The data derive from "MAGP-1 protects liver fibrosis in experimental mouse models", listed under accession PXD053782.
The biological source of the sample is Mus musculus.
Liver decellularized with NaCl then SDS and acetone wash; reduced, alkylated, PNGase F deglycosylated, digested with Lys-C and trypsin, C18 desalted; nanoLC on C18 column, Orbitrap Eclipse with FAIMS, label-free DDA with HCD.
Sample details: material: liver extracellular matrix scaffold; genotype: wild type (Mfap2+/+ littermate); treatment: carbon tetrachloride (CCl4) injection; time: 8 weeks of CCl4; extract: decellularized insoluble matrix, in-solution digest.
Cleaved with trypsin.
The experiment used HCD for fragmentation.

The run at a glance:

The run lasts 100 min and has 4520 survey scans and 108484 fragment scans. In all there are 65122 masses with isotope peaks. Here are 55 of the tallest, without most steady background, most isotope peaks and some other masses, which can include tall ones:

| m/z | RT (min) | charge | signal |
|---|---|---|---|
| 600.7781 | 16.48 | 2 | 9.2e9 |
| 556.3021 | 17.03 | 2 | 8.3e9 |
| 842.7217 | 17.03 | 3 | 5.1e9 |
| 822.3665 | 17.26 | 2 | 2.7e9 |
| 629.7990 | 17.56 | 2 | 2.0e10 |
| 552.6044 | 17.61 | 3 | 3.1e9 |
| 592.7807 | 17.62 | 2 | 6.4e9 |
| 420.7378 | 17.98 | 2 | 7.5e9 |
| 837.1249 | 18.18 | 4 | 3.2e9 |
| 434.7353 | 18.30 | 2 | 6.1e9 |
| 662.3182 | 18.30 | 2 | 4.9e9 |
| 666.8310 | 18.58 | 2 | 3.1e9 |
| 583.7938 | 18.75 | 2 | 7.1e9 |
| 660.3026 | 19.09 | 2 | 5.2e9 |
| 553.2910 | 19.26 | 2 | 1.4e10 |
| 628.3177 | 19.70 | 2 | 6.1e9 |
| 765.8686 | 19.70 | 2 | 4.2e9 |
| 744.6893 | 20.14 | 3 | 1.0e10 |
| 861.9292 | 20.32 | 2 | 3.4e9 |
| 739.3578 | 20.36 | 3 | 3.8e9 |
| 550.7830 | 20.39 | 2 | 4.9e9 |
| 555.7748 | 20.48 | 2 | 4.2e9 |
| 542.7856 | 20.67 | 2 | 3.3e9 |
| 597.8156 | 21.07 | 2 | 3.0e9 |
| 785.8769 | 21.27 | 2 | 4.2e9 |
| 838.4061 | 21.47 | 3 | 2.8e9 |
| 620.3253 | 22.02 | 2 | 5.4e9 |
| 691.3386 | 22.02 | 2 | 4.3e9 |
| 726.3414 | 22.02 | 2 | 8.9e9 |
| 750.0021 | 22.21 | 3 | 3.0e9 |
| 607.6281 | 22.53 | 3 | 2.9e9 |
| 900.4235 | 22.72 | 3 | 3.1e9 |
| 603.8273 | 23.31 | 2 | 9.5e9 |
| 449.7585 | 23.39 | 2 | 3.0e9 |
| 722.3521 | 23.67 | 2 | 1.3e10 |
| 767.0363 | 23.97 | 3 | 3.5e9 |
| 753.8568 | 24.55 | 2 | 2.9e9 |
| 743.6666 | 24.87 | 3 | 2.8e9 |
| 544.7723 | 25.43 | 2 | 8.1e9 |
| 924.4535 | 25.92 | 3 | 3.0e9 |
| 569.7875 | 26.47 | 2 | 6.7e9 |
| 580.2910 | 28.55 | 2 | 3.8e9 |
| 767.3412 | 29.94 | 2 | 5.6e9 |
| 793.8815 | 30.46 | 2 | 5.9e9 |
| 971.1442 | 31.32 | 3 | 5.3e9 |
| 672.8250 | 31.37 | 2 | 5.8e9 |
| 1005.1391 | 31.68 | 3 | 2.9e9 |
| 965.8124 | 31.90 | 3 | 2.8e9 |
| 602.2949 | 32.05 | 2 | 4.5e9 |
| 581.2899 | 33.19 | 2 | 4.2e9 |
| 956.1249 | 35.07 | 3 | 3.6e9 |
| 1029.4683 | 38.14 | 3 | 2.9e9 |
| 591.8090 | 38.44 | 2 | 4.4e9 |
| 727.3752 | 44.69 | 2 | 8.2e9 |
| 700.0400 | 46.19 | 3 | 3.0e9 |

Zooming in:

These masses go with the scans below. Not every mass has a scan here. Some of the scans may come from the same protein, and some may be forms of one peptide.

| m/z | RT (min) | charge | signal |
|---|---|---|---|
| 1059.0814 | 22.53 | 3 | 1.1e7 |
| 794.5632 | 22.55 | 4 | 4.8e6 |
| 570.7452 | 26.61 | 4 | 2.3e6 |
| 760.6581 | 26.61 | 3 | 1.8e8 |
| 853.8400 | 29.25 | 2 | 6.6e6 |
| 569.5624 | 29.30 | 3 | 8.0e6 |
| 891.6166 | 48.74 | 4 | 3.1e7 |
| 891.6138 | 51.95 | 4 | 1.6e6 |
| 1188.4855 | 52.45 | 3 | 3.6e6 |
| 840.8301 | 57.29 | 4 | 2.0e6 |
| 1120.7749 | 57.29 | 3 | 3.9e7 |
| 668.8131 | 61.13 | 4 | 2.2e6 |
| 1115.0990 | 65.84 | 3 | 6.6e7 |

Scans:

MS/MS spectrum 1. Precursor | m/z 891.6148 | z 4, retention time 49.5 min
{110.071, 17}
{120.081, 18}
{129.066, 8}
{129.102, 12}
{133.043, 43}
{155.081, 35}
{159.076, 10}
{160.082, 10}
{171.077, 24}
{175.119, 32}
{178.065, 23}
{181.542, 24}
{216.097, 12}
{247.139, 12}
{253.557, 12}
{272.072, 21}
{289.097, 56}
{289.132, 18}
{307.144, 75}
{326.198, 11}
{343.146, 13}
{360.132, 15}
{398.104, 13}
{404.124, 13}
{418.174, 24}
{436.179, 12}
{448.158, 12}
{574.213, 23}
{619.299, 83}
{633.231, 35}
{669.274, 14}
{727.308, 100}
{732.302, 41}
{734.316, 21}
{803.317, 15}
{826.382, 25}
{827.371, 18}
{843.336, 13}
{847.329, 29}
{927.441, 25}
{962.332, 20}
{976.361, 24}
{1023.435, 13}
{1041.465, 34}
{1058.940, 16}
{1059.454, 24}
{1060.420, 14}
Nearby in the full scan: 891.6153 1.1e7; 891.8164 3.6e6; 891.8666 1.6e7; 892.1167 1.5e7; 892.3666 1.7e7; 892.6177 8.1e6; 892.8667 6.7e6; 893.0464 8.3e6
Candidate: TGAC(cam)QDVDEC(cam)QAIPGMC(cam)QGGNC(cam)INTVGSFEC(cam)K
Chance of being right: 90%
Competing matches: none
From: Fibrillin-1 (Fbn1, Q61554)
Ion assignments:
{110.071, 17} [unassigned]
{120.081, 18} [Imm-F]
{129.066, 8} [int. GA]
{129.102, 12} [y1-H2O]
{133.043, 43} [Imm-C(cam)]
{155.081, 35} [int. PG]
{159.076, 10} [b2]
{160.082, 10} [unassigned]
{171.077, 24} [unassigned]
{175.119, 32} [unassigned]
{178.065, 23} [unassigned]
{181.542, 24} [unassigned]
{216.097, 12} [int. NT]
{247.139, 12} [unassigned]
{253.557, 12} [unassigned]
{272.072, 21} [unassigned]
{289.097, 56} [int. C(cam)Q]
{289.132, 18} [y2-H2O]
{307.144, 75} [y2]
{326.198, 11} [unassigned]
{343.146, 13} [unassigned]
{360.132, 15} [int. AC(cam)Q]
{398.104, 13} [unassigned]
{404.124, 13} [int. C(cam)QD]
{418.174, 24} [y3-H2O]
{436.179, 12} [y3]
{448.158, 12} [unassigned]
{574.213, 23} [int. PGMC(cam)Q]
{619.299, 83} [unassigned]
{633.231, 35} [b6]
{669.274, 14} [unassigned]
{727.308, 100} [y6]
{732.302, 41} [b7]
{734.316, 21} [y13-H2O^2]
{803.317, 15} [unassigned]
{826.382, 25} [y7]
{827.371, 18} [unassigned]
{843.336, 13} [unassigned]
{847.329, 29} [b8]
{927.441, 25} [y8]
{962.332, 20} [unassigned]
{976.361, 24} [b9]
{1023.435, 13} [unassigned]
{1041.465, 34} [y9]
{1058.940, 16} [unassigned]
{1059.454, 24} [unassigned]
{1060.420, 14} [unassigned]

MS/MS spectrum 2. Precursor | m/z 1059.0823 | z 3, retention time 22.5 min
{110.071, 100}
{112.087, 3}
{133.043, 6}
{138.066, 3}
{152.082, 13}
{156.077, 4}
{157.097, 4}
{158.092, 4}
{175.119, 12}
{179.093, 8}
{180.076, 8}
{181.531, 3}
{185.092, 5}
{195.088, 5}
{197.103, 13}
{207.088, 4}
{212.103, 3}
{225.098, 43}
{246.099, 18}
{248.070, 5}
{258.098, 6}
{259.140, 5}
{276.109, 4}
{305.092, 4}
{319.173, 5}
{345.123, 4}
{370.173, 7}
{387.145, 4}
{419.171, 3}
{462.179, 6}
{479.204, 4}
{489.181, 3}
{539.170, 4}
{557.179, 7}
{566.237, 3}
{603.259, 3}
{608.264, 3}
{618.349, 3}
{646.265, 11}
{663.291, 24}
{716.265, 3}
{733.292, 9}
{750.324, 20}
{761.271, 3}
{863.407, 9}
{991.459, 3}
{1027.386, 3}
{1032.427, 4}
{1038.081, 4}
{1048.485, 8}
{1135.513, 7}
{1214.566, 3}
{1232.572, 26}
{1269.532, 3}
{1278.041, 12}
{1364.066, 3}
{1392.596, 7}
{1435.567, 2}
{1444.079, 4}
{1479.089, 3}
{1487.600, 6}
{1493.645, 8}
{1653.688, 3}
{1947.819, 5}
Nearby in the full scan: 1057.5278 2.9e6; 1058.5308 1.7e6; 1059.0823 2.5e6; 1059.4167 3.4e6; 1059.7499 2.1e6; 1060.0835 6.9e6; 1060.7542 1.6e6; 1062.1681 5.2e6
Candidate: HSC(cam)GDGFC(cam)SRPNM(ox)C(cam)TC(cam)PSGQISPSC(cam)GSR
Chance of being right: 99%
Competing matches: none
From: Fibrillin-1 (Fbn1, Q61554)
Ion assignments:
{110.071, 100} [Imm-H]
{112.087, 3} [Imm-R-NH3]
{133.043, 6} [Imm-C(cam)]
{138.066, 3} [unassigned]
{152.082, 13} [unassigned]
{156.077, 4} [unassigned]
{157.097, 4} [int. PS-CO]
{158.092, 4} [y1-NH3]
{175.119, 12} [y1]
{179.093, 8} [unassigned]
{180.076, 8} [unassigned]
{181.531, 3} [unassigned]
{185.092, 5} [int. PS]
{195.088, 5} [unassigned]
{197.103, 13} [a2]
{207.088, 4} [b2-H2O]
{212.103, 3} [int. PN]
{225.098, 43} [b2]
{246.099, 18} [unassigned]
{248.070, 5} [int. SC(cam)]
{258.098, 6} [unassigned]
{259.140, 5} [unassigned]
{276.109, 4} [unassigned]
{305.092, 4} [int. SC(cam)G]
{319.173, 5} [y3]
{345.123, 4} [int. C(cam)PS]
{370.173, 7} [int. PSGQ]
{387.145, 4} [unassigned]
{419.171, 3} [unassigned]
{462.179, 6} [y4-NH3]
{479.204, 4} [y4]
{489.181, 3} [unassigned]
{539.170, 4} [b5-H2O]
{557.179, 7} [b5]
{566.237, 3} [y5]
{603.259, 3} [unassigned]
{608.264, 3} [unassigned]
{618.349, 3} [unassigned]
{646.265, 11} [y6-NH3]
{663.291, 24} [y6]
{716.265, 3} [unassigned]
{733.292, 9} [y7-NH3]
{750.324, 20} [y7]
{761.271, 3} [b7]
{863.407, 9} [y8]
{991.459, 3} [y9]
{1027.386, 3} [unassigned]
{1032.427, 4} [unassigned]
{1038.081, 4} [unassigned]
{1048.485, 8} [y10]
{1135.513, 7} [y11]
{1214.566, 3} [y12-H2O]
{1232.572, 26} [y12]
{1269.532, 3} [unassigned]
{1278.041, 12} [unassigned]
{1364.066, 3} [unassigned]
{1392.596, 7} [y13]
{1435.567, 2} [unassigned]
{1444.079, 4} [unassigned]
{1479.089, 3} [unassigned]
{1487.600, 6} [unassigned]
{1493.645, 8} [y14]
{1653.688, 3} [y15]
{1947.819, 5} [y18-CH4SO]

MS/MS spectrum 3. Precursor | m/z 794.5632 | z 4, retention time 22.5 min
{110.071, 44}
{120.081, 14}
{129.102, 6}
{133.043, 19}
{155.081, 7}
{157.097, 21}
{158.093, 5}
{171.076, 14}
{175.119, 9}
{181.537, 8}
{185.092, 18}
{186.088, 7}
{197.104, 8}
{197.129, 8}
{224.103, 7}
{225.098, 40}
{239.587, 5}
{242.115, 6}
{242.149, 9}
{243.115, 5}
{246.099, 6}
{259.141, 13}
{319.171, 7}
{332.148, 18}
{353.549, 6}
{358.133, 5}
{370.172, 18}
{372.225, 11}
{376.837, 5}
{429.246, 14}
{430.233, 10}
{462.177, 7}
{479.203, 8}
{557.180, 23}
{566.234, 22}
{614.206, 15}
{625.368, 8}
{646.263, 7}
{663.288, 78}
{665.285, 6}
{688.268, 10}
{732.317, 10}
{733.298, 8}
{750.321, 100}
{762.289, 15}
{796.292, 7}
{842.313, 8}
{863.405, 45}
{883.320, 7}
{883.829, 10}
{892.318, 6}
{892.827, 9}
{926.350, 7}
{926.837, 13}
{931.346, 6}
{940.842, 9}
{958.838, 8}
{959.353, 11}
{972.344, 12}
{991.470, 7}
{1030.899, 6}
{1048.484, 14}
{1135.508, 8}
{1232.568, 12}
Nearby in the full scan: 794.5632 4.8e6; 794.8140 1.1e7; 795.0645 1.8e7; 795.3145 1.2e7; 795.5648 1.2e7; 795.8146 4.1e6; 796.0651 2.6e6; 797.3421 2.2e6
Same neutral mass as scan 2, at another charge and at about the same time. Shared peaks include that scan's y5, y6, y7, y8, y9, y10, y11 and y12.
Candidate: HSC(cam)GDGFC(cam)SRPNM(ox)C(cam)TC(cam)PSGQISPSC(cam)GSR
Chance of being right: 99%
Competing matches: none
From: Fibrillin-1 (Fbn1, Q61554)
Ion assignments:
{110.071, 44} [Imm-H]
{120.081, 14} [Imm-F]
{129.102, 6} [unassigned]
{133.043, 19} [Imm-C(cam)]
{155.081, 7} [unassigned]
{157.097, 21} [int. PS-CO]
{158.093, 5} [y1-NH3]
{171.076, 14} [unassigned]
{175.119, 9} [y1]
{181.537, 8} [unassigned]
{185.092, 18} [int. PS]
{186.088, 7} [int. GQ]
{197.104, 8} [a2]
{197.129, 8} [unassigned]
{224.103, 7} [int. PSG-H2O]
{225.098, 40} [b2]
{239.587, 5} [unassigned]
{242.115, 6} [int. PSG]
{242.149, 9} [int. QI]
{243.115, 5} [unassigned]
{246.099, 6} [unassigned]
{259.141, 13} [unassigned]
{319.171, 7} [y3]
{332.148, 18} [y6^2]
{353.549, 6} [unassigned]
{358.133, 5} [unassigned]
{370.172, 18} [int. PSGQ]
{372.225, 11} [unassigned]
{376.837, 5} [unassigned]
{429.246, 14} [unassigned]
{430.233, 10} [unassigned]
{462.177, 7} [y4-NH3]
{479.203, 8} [y4]
{557.180, 23} [b5]
{566.234, 22} [y5]
{614.206, 15} [b6]
{625.368, 8} [unassigned]
{646.263, 7} [y6-NH3]
{663.288, 78} [y6]
{665.285, 6} [unassigned]
{688.268, 10} [b12^2]
{732.317, 10} [y7-H2O]
{733.298, 8} [y7-NH3]
{750.321, 100} [y7]
{762.289, 15} [unassigned]
{796.292, 7} [unassigned]
{842.313, 8} [unassigned]
{863.405, 45} [y8]
{883.320, 7} [b15-H2O^2]
{883.829, 10} [b15-H2O^2 M+1]
{892.318, 6} [b15^2]
{892.827, 9} [b15^2 M+1]
{926.350, 7} [unassigned]
{926.837, 13} [unassigned]
{931.346, 6} [unassigned]
{940.842, 9} [unassigned]
{958.838, 8} [unassigned]
{959.353, 11} [unassigned]
{972.344, 12} [b16^2]
{991.470, 7} [y9]
{1030.899, 6} [unassigned]
{1048.484, 14} [y10]
{1135.508, 8} [y11]
{1232.568, 12} [y12]

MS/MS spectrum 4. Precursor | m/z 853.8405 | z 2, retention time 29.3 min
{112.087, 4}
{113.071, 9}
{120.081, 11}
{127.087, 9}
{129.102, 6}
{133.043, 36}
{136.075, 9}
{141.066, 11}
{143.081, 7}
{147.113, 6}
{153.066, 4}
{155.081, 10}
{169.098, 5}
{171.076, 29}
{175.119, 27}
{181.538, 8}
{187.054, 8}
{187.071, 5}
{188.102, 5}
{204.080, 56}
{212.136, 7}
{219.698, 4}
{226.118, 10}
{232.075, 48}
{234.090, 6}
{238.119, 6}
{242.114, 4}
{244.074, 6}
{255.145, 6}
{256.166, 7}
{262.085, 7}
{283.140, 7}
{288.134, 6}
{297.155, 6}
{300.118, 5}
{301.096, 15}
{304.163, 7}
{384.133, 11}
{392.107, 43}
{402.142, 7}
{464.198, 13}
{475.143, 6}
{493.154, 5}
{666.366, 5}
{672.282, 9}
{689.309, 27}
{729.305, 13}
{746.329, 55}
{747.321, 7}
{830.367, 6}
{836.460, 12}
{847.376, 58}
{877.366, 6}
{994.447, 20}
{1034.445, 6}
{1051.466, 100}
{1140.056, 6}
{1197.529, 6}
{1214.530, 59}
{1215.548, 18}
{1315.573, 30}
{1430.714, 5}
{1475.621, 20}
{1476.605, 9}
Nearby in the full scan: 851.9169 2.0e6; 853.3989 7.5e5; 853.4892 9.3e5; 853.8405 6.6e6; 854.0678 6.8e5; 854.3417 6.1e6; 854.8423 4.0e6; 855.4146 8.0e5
Candidate: C(cam)AC(cam)TYGFTGPQC(cam)ER
Chance of being right: 99%
Competing matches: none
From: Fibrillin-1 (Fbn1, Q61554)
Ion assignments:
{112.087, 4} [Imm-R-NH3]
{113.071, 9} [unassigned]
{120.081, 11} [Imm-F]
{127.087, 9} [int. GP-CO]
{129.102, 6} [unassigned]
{133.043, 36} [a1]
{136.075, 9} [Imm-Y]
{141.066, 11} [unassigned]
{143.081, 7} [unassigned]
{147.113, 6} [unassigned]
{153.066, 4} [unassigned]
{155.081, 10} [int. GP]
{169.098, 5} [unassigned]
{171.076, 29} [unassigned]
{175.119, 27} [y1]
{181.538, 8} [unassigned]
{187.054, 8} [unassigned]
{187.071, 5} [unassigned]
{188.102, 5} [unassigned]
{204.080, 56} [a2]
{212.136, 7} [unassigned]
{219.698, 4} [unassigned]
{226.118, 10} [int. PQ]
{232.075, 48} [b2]
{234.090, 6} [int. C(cam)T-CO]
{238.119, 6} [unassigned]
{242.114, 4} [unassigned]
{244.074, 6} [int. C(cam)T-H2O]
{255.145, 6} [unassigned]
{256.166, 7} [unassigned]
{262.085, 7} [int. C(cam)T]
{283.140, 7} [int. GPQ]
{288.134, 6} [unassigned]
{297.155, 6} [unassigned]
{300.118, 5} [unassigned]
{301.096, 15} [unassigned]
{304.163, 7} [y2]
{384.133, 11} [unassigned]
{392.107, 43} [b3]
{402.142, 7} [unassigned]
{464.198, 13} [y3]
{475.143, 6} [b4-H2O]
{493.154, 5} [b4]
{666.366, 5} [unassigned]
{672.282, 9} [y5-NH3]
{689.309, 27} [y5]
{729.305, 13} [y6-NH3]
{746.329, 55} [y6]
{747.321, 7} [unassigned]
{830.367, 6} [unassigned]
{836.460, 12} [unassigned]
{847.376, 58} [y7]
{877.366, 6} [unassigned]
{994.447, 20} [y8]
{1034.445, 6} [y9-NH3]
{1051.466, 100} [y9]
{1140.056, 6} [unassigned]
{1197.529, 6} [unassigned]
{1214.530, 59} [y10]
{1215.548, 18} [unassigned]
{1315.573, 30} [y11]
{1430.714, 5} [unassigned]
{1475.621, 20} [y12]
{1476.605, 9} [unassigned]

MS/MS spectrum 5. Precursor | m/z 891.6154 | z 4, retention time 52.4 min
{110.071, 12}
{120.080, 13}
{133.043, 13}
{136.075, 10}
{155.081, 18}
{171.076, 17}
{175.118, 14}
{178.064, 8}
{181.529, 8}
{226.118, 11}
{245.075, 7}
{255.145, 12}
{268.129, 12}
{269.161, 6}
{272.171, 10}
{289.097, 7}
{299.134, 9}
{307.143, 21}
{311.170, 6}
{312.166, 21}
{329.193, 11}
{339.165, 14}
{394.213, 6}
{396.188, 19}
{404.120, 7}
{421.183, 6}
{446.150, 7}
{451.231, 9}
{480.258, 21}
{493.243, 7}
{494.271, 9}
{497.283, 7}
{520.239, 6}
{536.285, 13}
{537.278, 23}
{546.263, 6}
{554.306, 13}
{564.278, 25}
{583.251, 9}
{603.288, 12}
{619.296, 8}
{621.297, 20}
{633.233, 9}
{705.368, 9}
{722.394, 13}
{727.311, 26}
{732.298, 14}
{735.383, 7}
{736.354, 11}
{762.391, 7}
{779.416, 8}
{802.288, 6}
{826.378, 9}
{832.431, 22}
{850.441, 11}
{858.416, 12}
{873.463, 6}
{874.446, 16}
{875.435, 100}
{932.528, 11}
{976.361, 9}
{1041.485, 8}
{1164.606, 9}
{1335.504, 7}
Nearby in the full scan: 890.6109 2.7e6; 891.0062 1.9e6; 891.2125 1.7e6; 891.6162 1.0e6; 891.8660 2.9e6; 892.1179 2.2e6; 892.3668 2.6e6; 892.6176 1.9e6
The same precursor as scan 1, but 3 min later. The peaks in common include scan 1's b6, b7, b9, y2, y6, y7 and y9.
Candidate: TGAC(cam)QDVDEC(cam)QAIPGMC(cam)QGGNC(cam)INTVGSFEC(cam)K
Chance of being right: 90%
Competing matches: none
From: Fibrillin-1 (Fbn1, Q61554)
Ion assignments:
{110.071, 12} [unassigned]
{120.080, 13} [Imm-F]
{133.043, 13} [Imm-C(cam)]
{136.075, 10} [unassigned]
{155.081, 18} [unassigned]
{171.076, 17} [unassigned]
{175.118, 14} [unassigned]
{178.064, 8} [unassigned]
{181.529, 8} [unassigned]
{226.118, 11} [unassigned]
{245.075, 7} [unassigned]
{255.145, 12} [unassigned]
{268.129, 12} [unassigned]
{269.161, 6} [unassigned]
{272.171, 10} [unassigned]
{289.097, 7} [unassigned]
{299.134, 9} [unassigned]
{307.143, 21} [y2]
{311.170, 6} [unassigned]
{312.166, 21} [unassigned]
{329.193, 11} [unassigned]
{339.165, 14} [unassigned]
{394.213, 6} [unassigned]
{396.188, 19} [unassigned]
{404.120, 7} [unassigned]
{421.183, 6} [unassigned]
{446.150, 7} [unassigned]
{451.231, 9} [unassigned]
{480.258, 21} [unassigned]
{493.243, 7} [unassigned]
{494.271, 9} [unassigned]
{497.283, 7} [unassigned]
{520.239, 6} [unassigned]
{536.285, 13} [unassigned]
{537.278, 23} [unassigned]
{546.263, 6} [unassigned]
{554.306, 13} [unassigned]
{564.278, 25} [unassigned]
{583.251, 9} [y4]
{603.288, 12} [unassigned]
{619.296, 8} [unassigned]
{621.297, 20} [unassigned]
{633.233, 9} [b6]
{705.368, 9} [unassigned]
{722.394, 13} [unassigned]
{727.311, 26} [y6]
{732.298, 14} [b7]
{735.383, 7} [unassigned]
{736.354, 11} [unassigned]
{762.391, 7} [unassigned]
{779.416, 8} [unassigned]
{802.288, 6} [unassigned]
{826.378, 9} [y7]
{832.431, 22} [unassigned]
{850.441, 11} [unassigned]
{858.416, 12} [unassigned]
{873.463, 6} [unassigned]
{874.446, 16} [unassigned]
{875.435, 100} [unassigned]
{932.528, 11} [unassigned]
{976.361, 9} [b9]
{1041.485, 8} [y9]
{1164.606, 9} [unassigned]
{1335.504, 7} [b12]

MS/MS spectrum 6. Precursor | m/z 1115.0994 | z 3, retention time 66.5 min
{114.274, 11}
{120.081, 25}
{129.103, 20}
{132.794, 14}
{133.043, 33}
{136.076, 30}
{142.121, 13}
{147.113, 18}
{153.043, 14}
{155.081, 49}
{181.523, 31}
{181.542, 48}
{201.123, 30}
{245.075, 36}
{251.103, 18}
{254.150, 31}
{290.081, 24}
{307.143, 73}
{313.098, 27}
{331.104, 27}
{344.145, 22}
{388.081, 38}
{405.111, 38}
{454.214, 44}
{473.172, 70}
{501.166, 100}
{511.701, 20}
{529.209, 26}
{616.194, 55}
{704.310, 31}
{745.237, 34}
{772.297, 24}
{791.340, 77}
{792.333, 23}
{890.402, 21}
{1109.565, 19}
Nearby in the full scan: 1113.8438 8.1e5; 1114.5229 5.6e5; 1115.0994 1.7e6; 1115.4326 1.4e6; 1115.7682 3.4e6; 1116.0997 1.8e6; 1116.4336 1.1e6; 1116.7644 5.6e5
Candidate: C(pyrocam)EDIDEC(cam)STIPGVC(cam)DGGEC(cam)TNTVSSYFC(cam)K
Chance of being right: 40%
Competing matches: none
From: Fibrillin-1 (Fbn1, Q61554), if the peptide is right
Ion assignments:
{114.274, 11} [unassigned]
{120.081, 25} [Imm-F]
{129.103, 20} [y1-H2O]
{132.794, 14} [unassigned]
{133.043, 33} [Imm-C(cam)]
{136.076, 30} [Imm-Y]
{142.121, 13} [unassigned]
{147.113, 18} [y1]
{153.043, 14} [unassigned]
{155.081, 49} [int. PG]
{181.523, 31} [unassigned]
{181.542, 48} [unassigned]
{201.123, 30} [int. TV]
{245.075, 36} [int. ED]
{251.103, 18} [int. SY]
{254.150, 31} [int. PGV]
{290.081, 24} [int. EC(cam)]
{307.143, 73} [y2]
{313.098, 27} [unassigned]
{331.104, 27} [unassigned]
{344.145, 22} [y5-NH3^2]
{388.081, 38} [b3]
{405.111, 38} [int. DEC(cam)]
{454.214, 44} [y3]
{473.172, 70} [a4]
{501.166, 100} [b4]
{511.701, 20} [unassigned]
{529.209, 26} [int. PGVC(cam)D]
{616.194, 55} [b5]
{704.310, 31} [y5]
{745.237, 34} [b6]
{772.297, 24} [unassigned]
{791.340, 77} [y6]
{792.333, 23} [unassigned]
{890.402, 21} [y7]
{1109.565, 19} [unassigned]

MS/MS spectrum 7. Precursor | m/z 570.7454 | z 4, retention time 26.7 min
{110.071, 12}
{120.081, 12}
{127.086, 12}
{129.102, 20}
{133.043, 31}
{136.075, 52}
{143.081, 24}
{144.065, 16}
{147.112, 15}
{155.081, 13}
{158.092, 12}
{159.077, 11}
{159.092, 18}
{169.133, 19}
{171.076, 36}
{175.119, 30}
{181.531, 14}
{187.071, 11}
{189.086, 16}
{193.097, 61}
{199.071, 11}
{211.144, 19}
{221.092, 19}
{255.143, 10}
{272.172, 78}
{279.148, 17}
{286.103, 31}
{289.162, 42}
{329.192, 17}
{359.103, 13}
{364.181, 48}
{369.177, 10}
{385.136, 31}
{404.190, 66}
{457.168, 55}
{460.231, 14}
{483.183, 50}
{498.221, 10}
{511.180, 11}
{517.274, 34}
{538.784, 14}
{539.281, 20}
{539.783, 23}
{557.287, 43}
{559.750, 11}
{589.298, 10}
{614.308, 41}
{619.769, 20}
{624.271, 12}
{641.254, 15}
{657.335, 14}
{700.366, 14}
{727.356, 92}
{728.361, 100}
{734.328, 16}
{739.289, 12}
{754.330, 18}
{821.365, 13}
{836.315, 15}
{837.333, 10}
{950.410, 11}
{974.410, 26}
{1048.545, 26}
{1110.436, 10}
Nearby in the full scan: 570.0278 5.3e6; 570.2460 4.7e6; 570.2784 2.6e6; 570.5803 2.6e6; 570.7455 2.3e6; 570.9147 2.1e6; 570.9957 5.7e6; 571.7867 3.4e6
Candidate: GYIGTHC(cam)GQPVC(cam)ESGC(cam)LN(deam)GGR
Chance of being right: 99%
Competing matches: none
From: Fibrillin-1 (Fbn1, Q61554)
Ion assignments:
{110.071, 12} [Imm-H]
{120.081, 12} [unassigned]
{127.086, 12} [unassigned]
{129.102, 20} [unassigned]
{133.043, 31} [Imm-C(cam)]
{136.075, 52} [Imm-Y]
{143.081, 24} [unassigned]
{144.065, 16} [unassigned]
{147.112, 15} [unassigned]
{155.081, 13} [unassigned]
{158.092, 12} [y1-NH3]
{159.077, 11} [unassigned]
{159.092, 18} [unassigned]
{169.133, 19} [unassigned]
{171.076, 36} [unassigned]
{175.119, 30} [y1]
{181.531, 14} [unassigned]
{187.071, 11} [unassigned]
{189.086, 16} [unassigned]
{193.097, 61} [a2]
{199.071, 11} [unassigned]
{211.144, 19} [unassigned]
{221.092, 19} [b2]
{255.143, 10} [unassigned]
{272.172, 78} [unassigned]
{279.148, 17} [unassigned]
{286.103, 31} [unassigned]
{289.162, 42} [y3]
{329.192, 17} [unassigned]
{359.103, 13} [unassigned]
{364.181, 48} [unassigned]
{369.177, 10} [unassigned]
{385.136, 31} [unassigned]
{404.190, 66} [y4]
{457.168, 55} [unassigned]
{460.231, 14} [unassigned]
{483.183, 50} [unassigned]
{498.221, 10} [unassigned]
{511.180, 11} [unassigned]
{517.274, 34} [y5]
{538.784, 14} [unassigned]
{539.281, 20} [unassigned]
{539.783, 23} [unassigned]
{557.287, 43} [unassigned]
{559.750, 11} [unassigned]
{589.298, 10} [unassigned]
{614.308, 41} [unassigned]
{619.769, 20} [unassigned]
{624.271, 12} [unassigned]
{641.254, 15} [unassigned]
{657.335, 14} [unassigned]
{700.366, 14} [unassigned]
{727.356, 92} [unassigned]
{728.361, 100} [unassigned]
{734.328, 16} [y7]
{739.289, 12} [unassigned]
{754.330, 18} [unassigned]
{821.365, 13} [y8]
{836.315, 15} [unassigned]
{837.333, 10} [unassigned]
{950.410, 11} [y9]
{974.410, 26} [b9]
{1048.545, 26} [unassigned]
{1110.436, 10} [y10]

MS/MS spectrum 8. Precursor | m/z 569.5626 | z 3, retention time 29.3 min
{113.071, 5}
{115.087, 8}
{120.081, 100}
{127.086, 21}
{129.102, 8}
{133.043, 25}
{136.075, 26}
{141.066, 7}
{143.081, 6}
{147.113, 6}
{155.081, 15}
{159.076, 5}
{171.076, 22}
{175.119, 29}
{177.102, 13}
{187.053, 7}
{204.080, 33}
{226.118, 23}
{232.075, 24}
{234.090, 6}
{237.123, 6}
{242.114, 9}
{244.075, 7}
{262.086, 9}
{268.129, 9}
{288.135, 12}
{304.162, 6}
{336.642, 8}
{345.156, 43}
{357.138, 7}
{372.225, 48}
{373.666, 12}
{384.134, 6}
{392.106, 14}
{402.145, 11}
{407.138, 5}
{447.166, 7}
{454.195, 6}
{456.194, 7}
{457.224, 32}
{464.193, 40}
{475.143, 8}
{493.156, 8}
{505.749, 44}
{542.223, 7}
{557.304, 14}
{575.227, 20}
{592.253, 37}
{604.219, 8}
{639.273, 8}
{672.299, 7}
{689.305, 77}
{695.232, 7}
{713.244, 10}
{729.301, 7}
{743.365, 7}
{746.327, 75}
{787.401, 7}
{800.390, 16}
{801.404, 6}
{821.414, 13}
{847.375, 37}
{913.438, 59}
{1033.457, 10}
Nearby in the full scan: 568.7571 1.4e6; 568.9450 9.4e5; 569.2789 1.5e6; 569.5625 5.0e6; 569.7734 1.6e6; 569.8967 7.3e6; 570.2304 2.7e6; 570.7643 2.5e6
Same neutral mass as scan 4, at another charge and at about the same time. Recurring here: scan 4's b3, b4, y1, y2, y3, y5, y6 and y7.
Candidate: C(cam)AC(cam)TYGFTGPQC(cam)ER
Chance of being right: 99%
Competing matches: none
From: Fibrillin-1 (Fbn1, Q61554)
Ion assignments:
{113.071, 5} [unassigned]
{115.087, 8} [unassigned]
{120.081, 100} [Imm-F]
{127.086, 21} [int. GP-CO]
{129.102, 8} [unassigned]
{133.043, 25} [a1]
{136.075, 26} [Imm-Y]
{141.066, 7} [int. TG-H2O]
{143.081, 6} [unassigned]
{147.113, 6} [unassigned]
{155.081, 15} [int. GP]
{159.076, 5} [int. TG]
{171.076, 22} [unassigned]
{175.119, 29} [y1]
{177.102, 13} [unassigned]
{187.053, 7} [unassigned]
{204.080, 33} [a2]
{226.118, 23} [int. PQ]
{232.075, 24} [b2]
{234.090, 6} [int. C(cam)T-CO]
{237.123, 6} [unassigned]
{242.114, 9} [unassigned]
{244.075, 7} [int. C(cam)T-H2O]
{262.086, 9} [int. C(cam)T]
{268.129, 9} [unassigned]
{288.135, 12} [unassigned]
{304.162, 6} [y2]
{336.642, 8} [y5-NH3^2]
{345.156, 43} [y5^2]
{357.138, 7} [unassigned]
{372.225, 48} [unassigned]
{373.666, 12} [y6^2]
{384.134, 6} [unassigned]
{392.106, 14} [b3]
{402.145, 11} [unassigned]
{407.138, 5} [unassigned]
{447.166, 7} [y3-NH3]
{454.195, 6} [unassigned]
{456.194, 7} [unassigned]
{457.224, 32} [unassigned]
{464.193, 40} [y3]
{475.143, 8} [b4-H2O]
{493.156, 8} [b4]
{505.749, 44} [unassigned]
{542.223, 7} [unassigned]
{557.304, 14} [unassigned]
{575.227, 20} [y4-NH3]
{592.253, 37} [y4]
{604.219, 8} [unassigned]
{639.273, 8} [unassigned]
{672.299, 7} [unassigned]
{689.305, 77} [y5]
{695.232, 7} [b6-H2O]
{713.244, 10} [b6]
{729.301, 7} [y6-NH3]
{743.365, 7} [unassigned]
{746.327, 75} [y6]
{787.401, 7} [unassigned]
{800.390, 16} [unassigned]
{801.404, 6} [unassigned]
{821.414, 13} [unassigned]
{847.375, 37} [y7]
{913.438, 59} [unassigned]
{1033.457, 10} [y9-H2O]

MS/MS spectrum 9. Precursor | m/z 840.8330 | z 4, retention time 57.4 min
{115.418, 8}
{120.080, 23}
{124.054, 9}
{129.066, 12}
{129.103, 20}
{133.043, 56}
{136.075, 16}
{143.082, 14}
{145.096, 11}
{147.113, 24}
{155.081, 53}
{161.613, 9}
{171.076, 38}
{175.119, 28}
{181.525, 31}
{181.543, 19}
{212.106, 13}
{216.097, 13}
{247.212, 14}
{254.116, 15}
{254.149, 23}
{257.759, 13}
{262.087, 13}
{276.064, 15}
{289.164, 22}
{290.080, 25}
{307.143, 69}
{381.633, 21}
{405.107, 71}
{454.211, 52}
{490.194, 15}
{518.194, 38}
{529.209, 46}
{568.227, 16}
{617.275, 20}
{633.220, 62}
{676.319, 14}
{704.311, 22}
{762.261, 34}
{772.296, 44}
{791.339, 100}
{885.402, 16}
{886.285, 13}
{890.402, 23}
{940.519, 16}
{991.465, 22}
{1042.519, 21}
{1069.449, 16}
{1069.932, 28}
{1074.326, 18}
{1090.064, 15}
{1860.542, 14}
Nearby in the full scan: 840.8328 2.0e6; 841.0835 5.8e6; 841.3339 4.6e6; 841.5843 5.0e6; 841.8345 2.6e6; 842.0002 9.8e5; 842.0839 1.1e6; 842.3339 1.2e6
Candidate: C(cam)EDIDEC(cam)STIPGVC(cam)DGGEC(cam)TNTVSSYFC(cam)K
Chance of being right: 99%
Competing matches: none
From: Fibrillin-1 (Fbn1, Q61554)
Ion assignments:
{115.418, 8} [unassigned]
{120.080, 23} [Imm-F]
{124.054, 9} [unassigned]
{129.066, 12} [unassigned]
{129.103, 20} [y1-H2O]
{133.043, 56} [a1]
{136.075, 16} [Imm-Y]
{143.082, 14} [unassigned]
{145.096, 11} [unassigned]
{147.113, 24} [y1]
{155.081, 53} [int. PG]
{161.613, 9} [unassigned]
{171.076, 38} [unassigned]
{175.119, 28} [unassigned]
{181.525, 31} [unassigned]
{181.543, 19} [unassigned]
{212.106, 13} [unassigned]
{216.097, 13} [int. TN]
{247.212, 14} [unassigned]
{254.116, 15} [unassigned]
{254.149, 23} [int. PGV]
{257.759, 13} [unassigned]
{262.087, 13} [a2]
{276.064, 15} [int. C(cam)D]
{289.164, 22} [unassigned]
{290.080, 25} [b2]
{307.143, 69} [y2]
{381.633, 21} [unassigned]
{405.107, 71} [b3]
{454.211, 52} [y3]
{490.194, 15} [a4]
{518.194, 38} [b4]
{529.209, 46} [int. PGVC(cam)D]
{568.227, 16} [unassigned]
{617.275, 20} [y4]
{633.220, 62} [b5]
{676.319, 14} [unassigned]
{704.311, 22} [y5]
{762.261, 34} [b6]
{772.296, 44} [unassigned]
{791.339, 100} [y6]
{885.402, 16} [unassigned]
{886.285, 13} [unassigned]
{890.402, 23} [y7]
{940.519, 16} [unassigned]
{991.465, 22} [y8]
{1042.519, 21} [unassigned]
{1069.449, 16} [unassigned]
{1069.932, 28} [unassigned]
{1074.326, 18} [unassigned]
{1090.064, 15} [unassigned]
{1860.542, 14} [unassigned]

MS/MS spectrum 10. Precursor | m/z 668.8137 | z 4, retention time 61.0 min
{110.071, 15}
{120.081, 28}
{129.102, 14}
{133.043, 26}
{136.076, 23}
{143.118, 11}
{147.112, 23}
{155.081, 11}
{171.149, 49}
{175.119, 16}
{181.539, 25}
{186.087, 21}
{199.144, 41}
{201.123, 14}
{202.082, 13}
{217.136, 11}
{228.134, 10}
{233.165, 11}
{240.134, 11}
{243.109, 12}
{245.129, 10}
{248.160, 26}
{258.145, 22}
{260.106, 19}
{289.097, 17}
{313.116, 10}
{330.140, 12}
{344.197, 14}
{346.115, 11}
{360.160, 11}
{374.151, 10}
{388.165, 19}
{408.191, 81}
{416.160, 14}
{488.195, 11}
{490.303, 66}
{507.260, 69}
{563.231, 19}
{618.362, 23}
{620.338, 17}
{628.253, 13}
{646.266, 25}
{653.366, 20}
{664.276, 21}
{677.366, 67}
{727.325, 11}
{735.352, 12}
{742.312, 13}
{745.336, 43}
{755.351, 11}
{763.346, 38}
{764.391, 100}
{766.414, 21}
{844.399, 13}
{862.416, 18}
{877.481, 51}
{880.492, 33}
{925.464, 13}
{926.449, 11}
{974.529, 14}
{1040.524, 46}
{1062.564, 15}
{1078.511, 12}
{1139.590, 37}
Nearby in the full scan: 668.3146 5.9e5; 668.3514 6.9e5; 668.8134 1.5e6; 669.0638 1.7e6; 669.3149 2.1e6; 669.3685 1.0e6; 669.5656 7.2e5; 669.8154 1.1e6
Candidate: TGPC(cam)FTVVSNQMC(cam)QGQLSGIVC(cam)TK
Chance of being right: 99%
Competing matches: none
From: Fibrillin-1 (Fbn1, Q61554)
Ion assignments:
{110.071, 15} [unassigned]
{120.081, 28} [Imm-F]
{129.102, 14} [y1-H2O]
{133.043, 26} [Imm-C(cam)]
{136.076, 23} [unassigned]
{143.118, 11} [unassigned]
{147.112, 23} [y1]
{155.081, 11} [int. GP]
{171.149, 49} [int. VV-CO]
{175.119, 16} [unassigned]
{181.539, 25} [unassigned]
{186.087, 21} [int. QG]
{199.144, 41} [int. VV]
{201.123, 14} [int. TV]
{202.082, 13} [int. SN]
{217.136, 11} [unassigned]
{228.134, 10} [a3]
{233.165, 11} [unassigned]
{240.134, 11} [int. LSG-H2O]
{243.109, 12} [int. NQ]
{245.129, 10} [y4-H2O^2]
{248.160, 26} [y2]
{258.145, 22} [int. LSG]
{260.106, 19} [int. QM]
{289.097, 17} [int. C(cam)Q]
{313.116, 10} [unassigned]
{330.140, 12} [int. SNQ]
{344.197, 14} [unassigned]
{346.115, 11} [unassigned]
{360.160, 11} [unassigned]
{374.151, 10} [int. NQM]
{388.165, 19} [a4]
{408.191, 81} [y3]
{416.160, 14} [b4]
{488.195, 11} [unassigned]
{490.303, 66} [unassigned]
{507.260, 69} [y4]
{563.231, 19} [b5]
{618.362, 23} [unassigned]
{620.338, 17} [y5]
{628.253, 13} [unassigned]
{646.266, 25} [b6-H2O]
{653.366, 20} [unassigned]
{664.276, 21} [b6]
{677.366, 67} [y6]
{727.325, 11} [unassigned]
{735.352, 12} [a7]
{742.312, 13} [unassigned]
{745.336, 43} [b7-H2O]
{755.351, 11} [unassigned]
{763.346, 38} [b7]
{764.391, 100} [y7]
{766.414, 21} [unassigned]
{844.399, 13} [b8-H2O]
{862.416, 18} [b8]
{877.481, 51} [y8]
{880.492, 33} [unassigned]
{925.464, 13} [unassigned]
{926.449, 11} [unassigned]
{974.529, 14} [unassigned]
{1040.524, 46} [unassigned]
{1062.564, 15} [y10]
{1078.511, 12} [unassigned]
{1139.590, 37} [unassigned]

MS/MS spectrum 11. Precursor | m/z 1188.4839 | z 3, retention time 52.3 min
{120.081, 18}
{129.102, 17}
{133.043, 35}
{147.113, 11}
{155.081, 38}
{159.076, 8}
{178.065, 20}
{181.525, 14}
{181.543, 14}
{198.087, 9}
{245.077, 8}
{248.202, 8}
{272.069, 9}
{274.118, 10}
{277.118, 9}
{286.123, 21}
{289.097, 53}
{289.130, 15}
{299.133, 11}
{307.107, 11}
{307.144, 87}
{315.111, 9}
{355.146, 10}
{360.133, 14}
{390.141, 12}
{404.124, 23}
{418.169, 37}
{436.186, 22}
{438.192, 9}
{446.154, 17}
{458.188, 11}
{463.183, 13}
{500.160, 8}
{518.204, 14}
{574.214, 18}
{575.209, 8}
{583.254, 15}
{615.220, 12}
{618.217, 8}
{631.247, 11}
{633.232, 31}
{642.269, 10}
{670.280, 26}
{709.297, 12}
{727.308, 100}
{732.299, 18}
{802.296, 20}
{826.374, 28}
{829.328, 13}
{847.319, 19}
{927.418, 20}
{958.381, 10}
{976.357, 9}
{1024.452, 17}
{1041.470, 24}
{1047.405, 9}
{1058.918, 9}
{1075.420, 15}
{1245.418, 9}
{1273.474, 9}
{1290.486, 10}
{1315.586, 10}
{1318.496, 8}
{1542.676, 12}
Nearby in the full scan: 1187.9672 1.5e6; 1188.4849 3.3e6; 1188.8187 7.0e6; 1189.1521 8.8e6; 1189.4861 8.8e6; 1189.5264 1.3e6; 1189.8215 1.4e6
The same neutral mass as scan 1, at another charge, but 3 min later. The peaks in common include scan 1's b7, b8, b9, y2, y3, y6, y7 and y9.
Candidate: TGAC(cam)QDVDEC(cam)QAIPGMC(cam)QGGNC(cam)INTVGSFEC(cam)K
Chance of being right: 99%
Competing matches: none
From: Fibrillin-1 (Fbn1, Q61554)
Ion assignments:
{120.081, 18} [Imm-F]
{129.102, 17} [y1-H2O]
{133.043, 35} [Imm-C(cam)]
{147.113, 11} [y1]
{155.081, 38} [int. PG]
{159.076, 8} [b2]
{178.065, 20} [unassigned]
{181.525, 14} [unassigned]
{181.543, 14} [unassigned]
{198.087, 9} [unassigned]
{245.077, 8} [int. DE]
{248.202, 8} [unassigned]
{272.069, 9} [unassigned]
{274.118, 10} [unassigned]
{277.118, 9} [int. FE]
{286.123, 21} [int. PGM]
{289.097, 53} [int. C(cam)Q]
{289.130, 15} [unassigned]
{299.133, 11} [unassigned]
{307.107, 11} [unassigned]
{307.144, 87} [y2]
{315.111, 9} [unassigned]
{355.146, 10} [y6-H2O^2]
{360.133, 14} [int. AC(cam)Q]
{390.141, 12} [b4]
{404.124, 23} [int. C(cam)QD]
{418.169, 37} [y3-H2O]
{436.186, 22} [y3]
{438.192, 9} [unassigned]
{446.154, 17} [int. PGMC(cam)]
{458.188, 11} [int. QDVD]
{463.183, 13} [unassigned]
{500.160, 8} [unassigned]
{518.204, 14} [b5]
{574.214, 18} [int. PGMC(cam)Q]
{575.209, 8} [unassigned]
{583.254, 15} [y4]
{615.220, 12} [b6-H2O]
{618.217, 8} [unassigned]
{631.247, 11} [unassigned]
{633.232, 31} [b6]
{642.269, 10} [unassigned]
{670.280, 26} [y5]
{709.297, 12} [y6-H2O]
{727.308, 100} [y6]
{732.299, 18} [b7]
{802.296, 20} [unassigned]
{826.374, 28} [y7]
{829.328, 13} [b8-H2O]
{847.319, 19} [b8]
{927.418, 20} [y8]
{958.381, 10} [unassigned]
{976.357, 9} [b9]
{1024.452, 17} [y9-NH3]
{1041.470, 24} [y9]
{1047.405, 9} [unassigned]
{1058.918, 9} [unassigned]
{1075.420, 15} [unassigned]
{1245.418, 9} [unassigned]
{1273.474, 9} [unassigned]
{1290.486, 10} [unassigned]
{1315.586, 10} [unassigned]
{1318.496, 8} [unassigned]
{1542.676, 12} [y14]

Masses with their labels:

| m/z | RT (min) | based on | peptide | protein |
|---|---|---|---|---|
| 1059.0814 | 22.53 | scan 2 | HSC(cam)GDGFC(cam)SRPNM(ox)C(cam)TC(cam)PSGQISPSC(cam)GSR | Fbn1 |
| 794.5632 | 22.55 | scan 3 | HSC(cam)GDGFC(cam)SRPNM(ox)C(cam)TC(cam)PSGQISPSC(cam)GSR | Fbn1 |
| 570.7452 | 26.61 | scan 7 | GYIGTHC(cam)GQPVC(cam)ESGC(cam)LN(deam)GGR | Fbn1 |
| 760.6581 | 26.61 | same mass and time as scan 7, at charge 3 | GYIGTHC(cam)GQPVC(cam)ESGC(cam)LN(deam)GGR | Fbn1 |
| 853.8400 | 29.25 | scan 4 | C(cam)AC(cam)TYGFTGPQC(cam)ER | Fbn1 |
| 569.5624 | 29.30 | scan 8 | C(cam)AC(cam)TYGFTGPQC(cam)ER | Fbn1 |
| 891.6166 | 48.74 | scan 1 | TGAC(cam)QDVDEC(cam)QAIPGMC(cam)QGGNC(cam)INTVGSFEC(cam)K | Fbn1 |
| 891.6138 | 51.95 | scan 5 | TGAC(cam)QDVDEC(cam)QAIPGMC(cam)QGGNC(cam)INTVGSFEC(cam)K | Fbn1 |
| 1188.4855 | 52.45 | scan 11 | TGAC(cam)QDVDEC(cam)QAIPGMC(cam)QGGNC(cam)INTVGSFEC(cam)K | Fbn1 |
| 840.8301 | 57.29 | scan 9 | C(cam)EDIDEC(cam)STIPGVC(cam)DGGEC(cam)TNTVSSYFC(cam)K | Fbn1 |
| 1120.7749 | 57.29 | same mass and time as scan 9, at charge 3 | C(cam)EDIDEC(cam)STIPGVC(cam)DGGEC(cam)TNTVSSYFC(cam)K | Fbn1 |
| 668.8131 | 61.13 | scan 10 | TGPC(cam)FTVVSNQMC(cam)QGQLSGIVC(cam)TK | Fbn1 |
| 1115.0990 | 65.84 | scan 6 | C(pyrocam)EDIDEC(cam)STIPGVC(cam)DGGEC(cam)TNTVSSYFC(cam)K (only a guess) | Fbn1, if the peptide is right |

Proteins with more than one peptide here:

- Scans 1, 2, 3, 4, 5, 7, 8, 9, 10 and 11: 6 peptides of Fibrillin-1 (Fbn1, Q61554). These scans cover residues 87-114, 139-159, 166-179, 183-206, 241-272 and 286-314 of its 2873 residues. Scan 6 may belong here too.